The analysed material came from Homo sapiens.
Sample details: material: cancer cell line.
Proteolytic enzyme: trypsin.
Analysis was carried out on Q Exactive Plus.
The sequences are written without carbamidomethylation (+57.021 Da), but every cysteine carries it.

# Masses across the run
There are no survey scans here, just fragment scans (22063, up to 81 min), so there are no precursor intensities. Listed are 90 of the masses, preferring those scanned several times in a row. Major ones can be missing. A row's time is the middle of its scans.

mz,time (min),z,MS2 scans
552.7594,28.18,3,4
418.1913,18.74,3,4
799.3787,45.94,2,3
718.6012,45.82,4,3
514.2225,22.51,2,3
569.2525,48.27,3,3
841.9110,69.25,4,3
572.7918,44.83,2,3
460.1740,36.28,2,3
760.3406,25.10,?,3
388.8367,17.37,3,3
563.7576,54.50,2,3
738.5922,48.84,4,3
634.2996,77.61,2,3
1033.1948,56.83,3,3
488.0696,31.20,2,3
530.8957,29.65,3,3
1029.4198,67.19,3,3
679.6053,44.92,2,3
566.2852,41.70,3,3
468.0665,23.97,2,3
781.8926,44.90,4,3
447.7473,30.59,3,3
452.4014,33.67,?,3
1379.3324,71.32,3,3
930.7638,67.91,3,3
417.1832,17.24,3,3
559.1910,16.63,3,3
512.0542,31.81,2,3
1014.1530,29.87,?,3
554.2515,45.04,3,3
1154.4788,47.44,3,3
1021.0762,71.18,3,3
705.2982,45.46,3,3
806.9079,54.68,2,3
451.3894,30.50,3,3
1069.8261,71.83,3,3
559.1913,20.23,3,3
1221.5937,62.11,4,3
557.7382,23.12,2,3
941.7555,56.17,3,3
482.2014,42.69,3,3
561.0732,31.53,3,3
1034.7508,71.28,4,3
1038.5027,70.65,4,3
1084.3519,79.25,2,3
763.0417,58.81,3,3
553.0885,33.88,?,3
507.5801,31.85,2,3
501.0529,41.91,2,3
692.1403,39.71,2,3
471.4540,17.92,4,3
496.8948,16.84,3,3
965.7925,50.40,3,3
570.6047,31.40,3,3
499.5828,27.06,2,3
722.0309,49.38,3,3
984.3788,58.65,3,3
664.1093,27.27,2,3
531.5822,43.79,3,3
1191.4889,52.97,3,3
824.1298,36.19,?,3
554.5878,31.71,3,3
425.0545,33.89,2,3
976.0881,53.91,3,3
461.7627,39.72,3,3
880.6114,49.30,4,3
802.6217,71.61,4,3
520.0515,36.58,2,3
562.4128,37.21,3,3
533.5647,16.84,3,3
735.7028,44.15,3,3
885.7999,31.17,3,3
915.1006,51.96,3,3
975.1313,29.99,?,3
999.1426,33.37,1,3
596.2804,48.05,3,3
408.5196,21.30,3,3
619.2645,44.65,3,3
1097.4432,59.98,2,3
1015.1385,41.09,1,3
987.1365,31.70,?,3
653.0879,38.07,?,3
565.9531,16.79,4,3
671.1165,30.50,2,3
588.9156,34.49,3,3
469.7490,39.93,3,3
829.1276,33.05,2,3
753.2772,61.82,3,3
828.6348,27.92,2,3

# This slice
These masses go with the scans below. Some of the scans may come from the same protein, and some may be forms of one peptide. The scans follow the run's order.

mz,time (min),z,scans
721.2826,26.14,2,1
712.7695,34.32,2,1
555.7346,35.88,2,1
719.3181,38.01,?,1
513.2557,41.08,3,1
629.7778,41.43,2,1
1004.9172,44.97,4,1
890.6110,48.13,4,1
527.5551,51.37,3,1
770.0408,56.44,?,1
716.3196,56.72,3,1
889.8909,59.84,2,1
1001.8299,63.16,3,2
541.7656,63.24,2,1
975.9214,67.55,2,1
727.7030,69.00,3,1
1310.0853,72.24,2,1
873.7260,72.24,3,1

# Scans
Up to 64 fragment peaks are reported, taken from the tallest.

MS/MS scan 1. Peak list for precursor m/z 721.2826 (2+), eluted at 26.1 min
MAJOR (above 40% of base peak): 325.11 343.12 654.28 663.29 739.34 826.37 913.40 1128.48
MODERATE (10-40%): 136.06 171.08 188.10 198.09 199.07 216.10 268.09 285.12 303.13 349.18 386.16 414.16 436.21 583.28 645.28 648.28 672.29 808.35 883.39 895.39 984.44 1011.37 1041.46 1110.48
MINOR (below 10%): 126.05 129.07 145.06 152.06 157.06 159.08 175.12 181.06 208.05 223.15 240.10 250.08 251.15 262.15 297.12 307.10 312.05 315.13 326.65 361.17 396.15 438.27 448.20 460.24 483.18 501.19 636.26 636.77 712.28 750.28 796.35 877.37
Assignments: 175.12 y1 +R | 262.15 y2 +S | 349.18 y3 +S | 436.21 y4 +S | 583.28 y5 +F | 750.28 y6 +S(ph) | 1011.37 y9 +SSS | 216.10 b2 +QS | 303.13 b3 +S | 739.34 y7-H3PO4 | 826.37 y8-H3PO4 | 913.40 y9-H3PO4 | 984.44 y10-H3PO4 | 1041.46 y11-H3PO4 | 1128.48 y12-H3PO4 | 198.09 b2-H2O | 199.07 b2-NH3 | 285.12 b3-H2O | 343.12 b4-NH3 | 414.16 b5-NH3 | 501.19 b6-NH3 | 188.10 a2 | 672.29 precursor-H3PO4^2 | 712.28 precursor-H2O^2 | 145.06 int(SG) | 159.08 int(AS)
Ranking:
1. QSSGASSSS(ph)FSSSR (prob. 0.95)
Protein: ATP-dependent RNA helicase DDX3X (DDX3X, O00571)

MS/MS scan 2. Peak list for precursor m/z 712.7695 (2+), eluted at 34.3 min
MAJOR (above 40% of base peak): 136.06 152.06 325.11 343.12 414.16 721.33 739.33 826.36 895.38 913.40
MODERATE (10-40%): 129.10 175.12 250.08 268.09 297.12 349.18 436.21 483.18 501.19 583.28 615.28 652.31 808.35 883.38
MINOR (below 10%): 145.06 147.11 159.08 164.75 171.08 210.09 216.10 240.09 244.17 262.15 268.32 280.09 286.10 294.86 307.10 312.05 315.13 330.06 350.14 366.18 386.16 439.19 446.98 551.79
Compared with scan 1, this peptide measures about 17.03 Da lighter. Shared peaks include that scan's y1, y2, y3, y4 and y5. Moved by the same mass: that scan's b3 to 286.10.
Assignments: 175.12 y1 +R | 262.15 y2 +S | 349.18 y3 +S | 436.21 y4 +S | 583.28 y5 +F | 286.10 b3 +(pyro)-QSS | 343.12 b4 +G | 414.16 b5 +A | 501.19 b6 +S | 652.31 y6-H3PO4 | 739.33 y7-H3PO4 | 826.36 y8-H3PO4 | 913.40 y9-H3PO4 | 268.09 b3-H2O | 325.11 b4-H2O | 483.18 b6-H2O | 171.08 a2 | 315.13 a4 | 386.16 a5 | 145.06 int(SG) | 159.08 int(AS) | 216.10 int(SGA)
Ranking:
1. (pyro)-QSSGASSSS(ph)FSSSR (prob. 0.90)
2. (pyro)-QSSGASSS(ph)SFSSSR (prob. 0.10)
Protein: ATP-dependent RNA helicase DDX3X (DDX3X, O00571)

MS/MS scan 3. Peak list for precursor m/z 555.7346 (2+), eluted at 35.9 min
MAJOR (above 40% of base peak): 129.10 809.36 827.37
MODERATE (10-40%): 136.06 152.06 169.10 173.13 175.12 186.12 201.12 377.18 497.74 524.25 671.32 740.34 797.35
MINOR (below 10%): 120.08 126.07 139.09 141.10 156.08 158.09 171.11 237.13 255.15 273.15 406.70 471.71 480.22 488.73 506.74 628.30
Assignments: 175.12 y1 +R | 377.18 y3 +SD | 524.25 y4 +F | 671.32 y5 +F | 186.12 b2 +GK | 273.15 b3 +S | 158.09 y1-NH3 | 740.34 y6-H3PO4 | 827.37 y7-H3PO4 | 169.10 b2-NH3 | 255.15 b3-H2O | 506.74 precursor-H3PO4^2 | 120.08 imm(F)
Ranking:
1. GKSS(ph)FFSDR (prob. 0.98)
Protein: ATP-dependent RNA helicase DDX3X (DDX3X, O00571)

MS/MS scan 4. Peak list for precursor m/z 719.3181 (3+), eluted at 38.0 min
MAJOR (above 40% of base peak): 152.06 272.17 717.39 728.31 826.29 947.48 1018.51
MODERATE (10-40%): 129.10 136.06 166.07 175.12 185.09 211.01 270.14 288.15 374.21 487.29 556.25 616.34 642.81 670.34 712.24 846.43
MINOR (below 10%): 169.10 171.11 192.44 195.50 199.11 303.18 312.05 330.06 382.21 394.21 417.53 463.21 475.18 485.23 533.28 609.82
Assignments: 175.12 y1 +R | 303.18 y2 +Q | 374.21 y3 +A | 487.29 y4 +L | 616.34 y5 +E | 717.39 y6 +T | 846.43 y7 +E | 947.48 y8 +T | 1018.51 y9 +A | 288.15 b2 +RM | 712.24 b5 +S(ph)QE | 826.29 b6 +N | 485.23 b4-H3PO4 | 728.31 b6-H3PO4 | 556.25 b10-H3PO4^2 | 185.09 int(PS)
Ranking:
1. RMS(ph)QENPSQATETELAQR (prob. 0.99)
Protein: Lysosomal-trafficking regulator (LYST, Q99698)

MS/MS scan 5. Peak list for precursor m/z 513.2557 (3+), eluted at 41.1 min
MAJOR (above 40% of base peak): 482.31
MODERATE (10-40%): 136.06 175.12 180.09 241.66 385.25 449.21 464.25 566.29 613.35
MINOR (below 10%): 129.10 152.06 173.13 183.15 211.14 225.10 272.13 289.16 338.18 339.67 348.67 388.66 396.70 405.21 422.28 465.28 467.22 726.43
Assignments: 175.12 y1 +R | 385.25 y3 +PL | 482.31 y4 +P | 241.66 y4^2 | 613.35 y5 +M | 726.43 y6 +L | 465.28 y4-NH3 | 183.15 int(PL-CO) | 211.14 int(PL)
Ranking:
1. RKSDASS(ph)LMPPLR (prob. 0.30)
2. RKSDAS(ph)SLMPPLR (prob. 0.30)
3. RKS(ph)DASSLMPPLR (prob. 0.25)
Protein: DENN domain-containing protein 5A (DENND5A, Q6IQ26)

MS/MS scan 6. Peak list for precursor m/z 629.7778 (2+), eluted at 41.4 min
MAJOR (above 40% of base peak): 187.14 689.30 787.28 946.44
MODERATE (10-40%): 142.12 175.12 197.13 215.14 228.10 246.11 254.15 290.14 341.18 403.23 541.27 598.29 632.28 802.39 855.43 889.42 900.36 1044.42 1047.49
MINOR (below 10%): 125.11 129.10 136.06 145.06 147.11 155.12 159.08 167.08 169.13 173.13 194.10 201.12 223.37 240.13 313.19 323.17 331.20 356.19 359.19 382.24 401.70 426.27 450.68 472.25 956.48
Assignments: 175.12 y1 +R | 290.14 y2 +D | 403.23 y3 +I | 787.28 y6 +GCS(ph) | 900.36 y7 +L | 450.68 y7^2 | 1044.42 y9 +GS | 215.14 b2 +LT | 359.19 b4 +GS | 472.25 y4-H3PO4 | 632.28 y5-H3PO4 | 689.30 y6-H3PO4 | 802.39 y7-H3PO4 | 401.70 y7-H3PO4^2 | 889.42 y8-H3PO4 | 946.44 y9-H3PO4 | 1047.49 y10-H3PO4 | 197.13 b2-H2O | 254.15 b3-H2O | 341.18 b4-H2O | 187.14 a2 | 331.20 a4 | 145.06 int(GS) | 159.08 int(TG) | 173.13 int(SL-CO) | 201.12 int(SL) | 228.10 int(TGS-H2O) | 246.11 int(TGS)
Ranking:
1. LTGSLGCS(ph)IDR (prob. 0.99)
Protein: Lysosomal-trafficking regulator (LYST, Q99698)

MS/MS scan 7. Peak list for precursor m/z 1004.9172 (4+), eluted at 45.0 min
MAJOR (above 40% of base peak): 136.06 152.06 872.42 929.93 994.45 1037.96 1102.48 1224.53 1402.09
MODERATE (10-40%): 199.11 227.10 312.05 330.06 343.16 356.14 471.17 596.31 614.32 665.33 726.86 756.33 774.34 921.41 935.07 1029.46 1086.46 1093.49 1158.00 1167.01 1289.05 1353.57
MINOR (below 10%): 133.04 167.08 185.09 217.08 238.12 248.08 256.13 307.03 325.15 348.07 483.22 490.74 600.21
Assignments: 921.41 y14^2 | 256.13 b3 +TGP | 614.32 b7 | 774.34 b8 +C | 1029.46 b11 +PSA | 490.74 y7-H3PO4^2 | 726.86 y12-H3PO4^2 | 872.42 y14-H3PO4^2 | 929.93 y15-H3PO4^2 | 994.45 y16-H3PO4^2 | 1037.96 y17-H3PO4^2 | 1102.48 y18-H3PO4^2 | 1167.01 y19-H3PO4^2 | 1224.53 y20-H3PO4^2 | 1289.05 y21-H3PO4^2 | 1353.57 y22-H3PO4^2 | 1402.09 y23-H3PO4^2 | 238.12 b3-H2O | 483.22 b6-H2O | 596.31 b7-H2O | 756.33 b8-H2O | 167.08 int(PS-H2O) | 185.09 int(PS) | 199.11 int(PT) | 217.08 int(ES) | 227.10 int(PE) | 343.16 int(GPTS) | 356.14 int(PEE) | 471.17 int(PEED) | 600.21 int(PEEDE) | 133.04 imm(C(cam))
Ranking:
1. TGPTSGLCPSASPEEDEESEDYQNSASIHQWRES(ph)R (prob. 0.55)
2. TGPTSGLCPSASPEEDEESEDYQNS(ph)ASIHQWRESR (prob. 0.20)
3. TGPTSGLCPSASPEEDEESEDYQNSAS(ph)IHQWRESR (prob. 0.15)
Protein: Linker for activation of T-cells family member 2 (LAT2, Q9GZY6)

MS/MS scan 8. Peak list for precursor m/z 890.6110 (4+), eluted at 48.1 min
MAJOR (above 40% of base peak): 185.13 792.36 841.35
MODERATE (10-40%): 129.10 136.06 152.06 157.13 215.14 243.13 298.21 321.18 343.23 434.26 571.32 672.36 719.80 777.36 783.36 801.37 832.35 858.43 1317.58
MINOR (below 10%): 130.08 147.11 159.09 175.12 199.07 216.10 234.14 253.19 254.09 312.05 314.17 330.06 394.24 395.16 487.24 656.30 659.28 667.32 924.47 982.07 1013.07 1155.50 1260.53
Assignments: 147.11 y1 +K | 234.14 y2 +S | 321.18 y3 +S | 434.26 y4 +L | 571.32 y5 +H | 672.36 y6 +T | 858.43 y7 +W | 487.24 y8^2 +D | 1260.53 y11 +GDD | 1317.58 y12 +G | 659.28 y12^2 | 185.13 b2 +IA | 298.21 b3 +L | 129.10 y1-H2O | 157.13 a2 | 314.17 int(ALE) | 159.09 imm(W)
Ranking:
1. IALESEGRPEEQMES(ph)DNCSGGDDDWTHLSSK (prob. 0.40)
2. IALES(ph)EGRPEEQMESDNCSGGDDDWTHLSSK (prob. 0.30)
3. IALESEGRPEEQMESDNCS(ph)GGDDDWTHLSSK (prob. 0.20)
Protein: Sequestosome-1 (SQSTM1, Q13501)

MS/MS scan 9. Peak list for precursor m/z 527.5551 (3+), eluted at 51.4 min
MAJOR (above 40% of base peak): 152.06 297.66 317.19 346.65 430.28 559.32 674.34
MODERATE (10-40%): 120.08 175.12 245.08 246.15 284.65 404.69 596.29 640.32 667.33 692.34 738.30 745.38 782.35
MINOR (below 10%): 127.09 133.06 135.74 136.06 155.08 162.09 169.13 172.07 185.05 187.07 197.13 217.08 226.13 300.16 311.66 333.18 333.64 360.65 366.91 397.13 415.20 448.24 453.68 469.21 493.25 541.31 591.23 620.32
Assignments: 175.12 y1 +R | 246.15 y2 +A | 317.19 y3 +A | 430.28 y4 +L | 559.32 y5 +E | 674.34 y6 +D | 745.38 y7 +A | 300.16 y3-NH3 | 541.31 y5-H2O | 226.13 b2-H3PO4 | 591.23 b5-H3PO4 | 738.30 b6-H3PO4 | 187.07 int(AD) | 217.08 int(DE-CO) | 245.08 int(DE) | 120.08 imm(F)
Ranking:
1. S(ph)RPTS(ph)FADELAAR (prob. 0.55)
2. S(ph)RPT(ph)SFADELAAR (prob. 0.35)
3. SRPT(ph)S(ph)FADELAAR (prob. 0.10)
Protein: WASH complex subunit 2A (WASHC2A, Q641Q2) (or a close relative)

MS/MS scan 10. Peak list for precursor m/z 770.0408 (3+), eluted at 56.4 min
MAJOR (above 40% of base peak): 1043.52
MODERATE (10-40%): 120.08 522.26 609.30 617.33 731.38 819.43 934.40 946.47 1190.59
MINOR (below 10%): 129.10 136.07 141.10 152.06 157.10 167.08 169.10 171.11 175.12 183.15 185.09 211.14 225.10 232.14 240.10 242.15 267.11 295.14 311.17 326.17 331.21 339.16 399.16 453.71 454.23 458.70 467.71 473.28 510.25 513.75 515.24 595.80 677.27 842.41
Assignments: 175.12 y1 +R | 232.14 y2 +G | 331.21 y3 +V | 473.28 y5 +AA | 617.33 y7 +GS | 731.38 y8 +N | 946.47 y10 +SQ | 1043.52 y11 +P | 522.26 y11^2 | 1190.59 y12 +F | 595.80 y12^2 | 225.10 b2 +SH | 677.27 b6 | 934.40 b9 +SLG | 467.71 b9^2 | 842.41 y9-NH3 | 513.75 y11-NH3^2 | 458.70 b9-H2O^2 | 515.24 b10-H2O^2 | 129.10 int(VG-CO) | 157.10 int(VG) | 167.08 int(PS-H2O) | 171.11 int(LG) | 185.09 int(PS) | 242.15 int(GLA) | 120.08 imm(F)
Ranking:
1. SHS(ph)TIASLGLAFPSQNGSAAVGR (prob. 0.55)
2. SHST(ph)IASLGLAFPSQNGSAAVGR (prob. 0.30)
3. SHSTIAS(ph)LGLAFPSQNGSAAVGR (prob. 0.10)
Protein: Lysosomal-trafficking regulator (LYST, Q99698)

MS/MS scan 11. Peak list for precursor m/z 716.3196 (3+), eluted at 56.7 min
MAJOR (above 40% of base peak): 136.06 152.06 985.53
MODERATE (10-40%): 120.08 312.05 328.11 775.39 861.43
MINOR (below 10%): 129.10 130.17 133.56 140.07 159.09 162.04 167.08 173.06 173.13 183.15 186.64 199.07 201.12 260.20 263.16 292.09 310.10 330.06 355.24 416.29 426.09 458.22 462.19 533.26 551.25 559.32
Assignments: 559.32 y5 | 775.39 y7 +TD | 985.53 y9 +PL | 861.43 y15^2 | 426.09 b3 +S(ph)EE | 199.07 b2-H3PO4 | 328.11 b3-H3PO4 | 159.09 imm(W)
Ranking:
1. S(ph)EEWADNHLPLTDAELAR (prob. 0.90)
Protein: Perilipin-3 (PLIN3, O60664)

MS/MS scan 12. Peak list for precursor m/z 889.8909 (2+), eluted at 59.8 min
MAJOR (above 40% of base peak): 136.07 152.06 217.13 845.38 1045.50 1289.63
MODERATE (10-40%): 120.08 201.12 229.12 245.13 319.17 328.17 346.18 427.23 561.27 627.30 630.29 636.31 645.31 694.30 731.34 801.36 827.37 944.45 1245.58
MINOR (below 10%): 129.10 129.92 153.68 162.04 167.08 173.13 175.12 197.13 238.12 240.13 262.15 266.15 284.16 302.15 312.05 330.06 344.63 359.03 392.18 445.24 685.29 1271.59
Assignments: 175.12 y1 +R | 262.15 y2 +S | 319.17 y3 +G | 561.27 y5 +NQ | 694.30 y12^2 | 229.12 b2 +DL | 392.18 b3 +Y | 636.31 b5 +PF | 245.13 y2-NH3 | 302.15 y3-NH3 | 630.29 y6-H3PO4 | 731.34 y7-H3PO4 | 845.38 y8-H3PO4 | 944.45 y9-H3PO4 | 1045.50 y10-H3PO4 | 1289.63 y12-H3PO4 | 645.31 y12-H3PO4^2 | 685.29 y12-H2O^2 | 201.12 a2 | 328.17 int(PFT-H2O) | 346.18 int(PFT) | 445.24 int(PFTV) | 120.08 imm(F)
Ranking:
1. DLYPFTVNTS(ph)NQGSR (prob. 0.95)
Protein: Dedicator of cytokinesis protein 10 (DOCK10, Q96BY6)

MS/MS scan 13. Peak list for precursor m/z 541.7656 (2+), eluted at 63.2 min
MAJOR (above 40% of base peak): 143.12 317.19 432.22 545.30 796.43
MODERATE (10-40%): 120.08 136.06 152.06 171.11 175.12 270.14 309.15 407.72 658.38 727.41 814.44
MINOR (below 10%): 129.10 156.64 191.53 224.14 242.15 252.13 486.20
Assignments: 175.12 y1 +R | 317.19 y3 +AA | 432.22 y4 +D | 545.30 y5 +L | 658.38 y6 +I | 171.11 b2 +GL | 727.41 y7-H3PO4 | 814.44 y8-H3PO4 | 407.72 y8-H3PO4^2 | 143.12 a2
Ranking:
1. GLSS(ph)ILDAAR (prob. 0.85)
2. GLS(ph)SILDAAR (prob. 0.10)
Protein: Rho guanine nucleotide exchange factor 1 (ARHGEF1, Q92888)

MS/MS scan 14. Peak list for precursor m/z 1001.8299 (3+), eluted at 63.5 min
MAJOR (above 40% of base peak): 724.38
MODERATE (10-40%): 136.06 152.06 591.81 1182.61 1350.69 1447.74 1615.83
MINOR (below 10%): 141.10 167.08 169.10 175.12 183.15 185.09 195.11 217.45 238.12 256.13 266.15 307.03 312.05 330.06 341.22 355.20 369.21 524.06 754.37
Assignments: 175.12 y1 +R | 1182.61 y10 | 591.81 y10^2 | 1350.69 y12 +PA | 1447.74 y13 +P | 724.38 y13^2 | 1615.83 y15 +PA | 185.09 b2 +SP | 355.20 b4 +LG | 167.08 b2-H2O | 754.37 b9-H3PO4 | 141.10 int(AP-CO) | 169.10 int(AP) | 195.11 int(PP) | 238.12 int(APS-H2O) | 256.13 int(APS) | 266.15 int(PAP) | 369.21 int(PSAL)
Ranking:
1. SPLGSTAS(ph)APAPSALPAPPAPPVFHGMLER (prob. 0.30)
2. SPLGSTASAPAPS(ph)ALPAPPAPPVFHGMLER (prob. 0.25)
3. SPLGS(ph)TASAPAPSALPAPPAPPVFHGMLER (prob. 0.20)
4. SPLGST(ph)ASAPAPSALPAPPAPPVFHGMLER (prob. 0.10)
Protein: Histone-lysine N-methyltransferase SETDB1 (SETDB1, Q15047)

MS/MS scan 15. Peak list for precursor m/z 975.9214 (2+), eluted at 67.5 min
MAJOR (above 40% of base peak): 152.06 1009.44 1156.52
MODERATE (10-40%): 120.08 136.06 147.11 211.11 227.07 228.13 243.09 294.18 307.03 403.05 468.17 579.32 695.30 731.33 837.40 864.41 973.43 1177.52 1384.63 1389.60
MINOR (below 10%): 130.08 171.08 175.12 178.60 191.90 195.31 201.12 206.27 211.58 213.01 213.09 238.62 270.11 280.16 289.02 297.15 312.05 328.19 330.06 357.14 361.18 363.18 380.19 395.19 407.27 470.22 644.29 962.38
Assignments: 147.11 y1 +K | 294.18 y2 +F | 407.27 y3 +L | 579.32 y5 +GD | 837.40 y7 +EE | 1009.44 y9 +GD | 1156.52 y10 +F | 1384.63 y12 +DI | 228.13 b2 +VQ | 130.08 y1-NH3 | 211.11 b2-NH3 | 297.15 b3-H3PO4 | 120.08 imm(F)
Ranking:
1. VQS(ph)TADIFGDEEGDLFK (prob. 0.90)
2. VQST(ph)ADIFGDEEGDLFK (prob. 0.10)
Protein: WASH complex subunit 2A (WASHC2A, Q641Q2) (or a close relative)

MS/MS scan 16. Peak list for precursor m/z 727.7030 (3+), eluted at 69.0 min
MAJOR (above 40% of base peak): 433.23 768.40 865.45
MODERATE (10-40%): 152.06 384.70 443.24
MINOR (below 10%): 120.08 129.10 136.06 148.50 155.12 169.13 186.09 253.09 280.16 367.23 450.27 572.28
Assignments: 443.24 y5 | 572.28 y6 +E | 768.40 y8 +PV | 384.70 y8^2 | 865.45 y9 +P | 433.23 y9^2 | 280.16 b3-H3PO4 | 450.27 b5-H3PO4 | 253.09 a2 | 186.09 int(GQ) | 367.23 int(PLGV)
Ranking:
1. S(ph)LPLGVEELGQLPPVEGPGGR (prob. 0.90)
Protein: Regulator of G-protein signaling 14 (RGS14, O43566)

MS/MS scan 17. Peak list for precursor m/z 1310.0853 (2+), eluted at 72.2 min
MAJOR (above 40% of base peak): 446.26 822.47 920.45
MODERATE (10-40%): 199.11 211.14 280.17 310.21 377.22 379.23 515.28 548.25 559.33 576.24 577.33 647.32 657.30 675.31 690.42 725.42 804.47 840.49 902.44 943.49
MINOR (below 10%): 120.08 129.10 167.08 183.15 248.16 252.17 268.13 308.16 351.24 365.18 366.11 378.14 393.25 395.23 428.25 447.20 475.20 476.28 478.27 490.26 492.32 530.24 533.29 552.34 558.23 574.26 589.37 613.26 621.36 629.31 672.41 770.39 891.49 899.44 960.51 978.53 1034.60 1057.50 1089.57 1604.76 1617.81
Assignments: 248.16 y2 +TK | 446.26 y4 +PT | 613.26 y5 +S(ph) | 920.45 y8 +PPL | 199.11 b2 +TP | 366.11 b3 +S(ph) | 576.24 b5 +PL | 675.31 b6 +V | 129.10 y1-H2O | 428.25 y4-H2O | 515.28 y5-H3PO4 | 725.42 y7-H3PO4 | 822.47 y8-H3PO4 | 902.44 y8-H2O | 1604.76 y15-H3PO4 | 268.13 b3-H3PO4 | 365.18 b4-H3PO4 | 478.27 b5-H3PO4 | 558.23 b5-H2O | 577.33 b6-H3PO4 | 657.30 b6-H2O | 690.42 b7-H3PO4 | 770.39 b7-H2O | 899.44 b8-H2O | 1057.50 b10-H2O | 548.25 a5 | 647.32 a6 | 183.15 int(PL-CO) | 211.14 int(PL) | 310.21 int(PLV) | 378.14 int(S(ph)PL) | 475.20 int(PS(ph)PL) | 552.34 int(PLVLE) | 574.26 int(PS(ph)PLV)
Ranking:
1. TPS(ph)PLVLEGTIEQSS(ph)PPLS(ph)PTTK (prob. 0.65)
2. TPS(ph)PLVLEGT(ph)IEQSSPPLS(ph)PTTK (prob. 0.15)
3. TPS(ph)PLVLEGTIEQS(ph)SPPLS(ph)PTTK (prob. 0.15)
Protein: Lymphocyte-specific protein 1 (LSP1, P33241)

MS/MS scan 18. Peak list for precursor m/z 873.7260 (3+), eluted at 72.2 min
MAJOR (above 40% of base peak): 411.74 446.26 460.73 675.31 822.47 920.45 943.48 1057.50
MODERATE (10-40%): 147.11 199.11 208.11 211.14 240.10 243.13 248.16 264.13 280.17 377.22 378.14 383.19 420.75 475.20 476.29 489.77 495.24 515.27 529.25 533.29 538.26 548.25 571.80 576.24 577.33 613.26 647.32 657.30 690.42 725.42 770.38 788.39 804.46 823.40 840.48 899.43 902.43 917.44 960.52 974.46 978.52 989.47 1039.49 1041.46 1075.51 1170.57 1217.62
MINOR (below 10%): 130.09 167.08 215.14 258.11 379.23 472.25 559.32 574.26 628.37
Assignments: 147.11 y1 +K | 248.16 y2 +T | 446.26 y4 +PT | 613.26 y5 +S(ph) | 823.40 y7 +PL | 920.45 y8 +P | 460.73 y8^2 | 199.11 b2 +TP | 576.24 b5 +S(ph)PL | 675.31 b6 +V | 788.39 b7 +L | 917.44 b8 +E | 974.46 b9 +G | 1075.51 b10 +T | 130.09 y1-NH3 | 628.37 y6-H3PO4 | 725.42 y7-H3PO4 | 822.47 y8-H3PO4 | 902.43 y8-H2O | 411.74 y8-H3PO4^2 | 989.47 y9-H3PO4 | 495.24 y9-H3PO4^2 | 577.33 b6-H3PO4 | 657.30 b6-H2O | 690.42 b7-H3PO4 | 770.38 b7-H2O | 899.43 b8-H2O | 1057.50 b10-H2O | 1170.57 b11-H2O | 548.25 a5 | 647.32 a6 | 211.14 int(PL) | 215.14 int(TI) | 240.10 int(EQ-H2O) | 243.13 int(LE) | 258.11 int(EQ) | 378.14 int(S(ph)PL) | 475.20 int(PS(ph)PL) | 574.26 int(PS(ph)PLV)
Ranking:
1. TPS(ph)PLVLEGTIEQSS(ph)PPLS(ph)PTTK (prob. 0.90)
2. TPS(ph)PLVLEGTIEQS(ph)SPPLS(ph)PTTK (prob. 0.05)
Protein: Lymphocyte-specific protein 1 (LSP1, P33241)

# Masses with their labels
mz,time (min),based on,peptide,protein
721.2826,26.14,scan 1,QSSGASSSS(ph)FSSSR,DDX3X
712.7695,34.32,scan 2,(pyro)-QSSGASSSS(ph)FSSSR (site uncertain),DDX3X
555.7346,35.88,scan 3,GKSS(ph)FFSDR,DDX3X
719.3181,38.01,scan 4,RMS(ph)QENPSQATETELAQR,LYST
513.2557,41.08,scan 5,RKSDASS(ph)LMPPLR (site uncertain),DENND5A
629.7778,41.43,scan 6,LTGSLGCS(ph)IDR,LYST
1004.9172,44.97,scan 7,TGPTSGLCPSASPEEDEESEDYQNSASIHQWRES(ph)R (site uncertain),LAT2
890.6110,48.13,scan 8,IALESEGRPEEQMES(ph)DNCSGGDDDWTHLSSK (site uncertain),SQSTM1
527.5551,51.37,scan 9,S(ph)RPTS(ph)FADELAAR (site uncertain),WASHC2A (or a close relative)
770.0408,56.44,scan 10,SHS(ph)TIASLGLAFPSQNGSAAVGR (site uncertain),LYST
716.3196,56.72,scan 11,S(ph)EEWADNHLPLTDAELAR,PLIN3
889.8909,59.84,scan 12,DLYPFTVNTS(ph)NQGSR,DOCK10
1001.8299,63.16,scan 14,SPLGSTAS(ph)APAPSALPAPPAPPVFHGMLER (site uncertain),SETDB1
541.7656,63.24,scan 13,GLSS(ph)ILDAAR (site uncertain),ARHGEF1
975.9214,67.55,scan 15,VQS(ph)TADIFGDEEGDLFK (site uncertain),WASHC2A (or a close relative)
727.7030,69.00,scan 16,S(ph)LPLGVEELGQLPPVEGPGGR,RGS14
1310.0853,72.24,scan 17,TPS(ph)PLVLEGTIEQSS(ph)PPLS(ph)PTTK (site uncertain),LSP1
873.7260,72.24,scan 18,TPS(ph)PLVLEGTIEQSS(ph)PPLS(ph)PTTK (site uncertain),LSP1

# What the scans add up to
- Scans 1, 2 and 3: 2 peptides of ATP-dependent RNA helicase DDX3X (DDX3X, O00571). These scans cover residues 80-88 and 604-617 of its 662 residues.
- Scans 4, 6 and 10: 3 peptides of Lysosomal-trafficking regulator (LYST, Q99698). These scans cover residues 2121-2131, 2239-2261 and 2625-2642 of its 3801 residues.
- Scans 9 and 15: 2 peptides of WASH complex subunit 2A (WASHC2A, Q641Q2). These scans cover residues 284-296 and 476-492 of its 1341 residues. Each could also come from a close relative.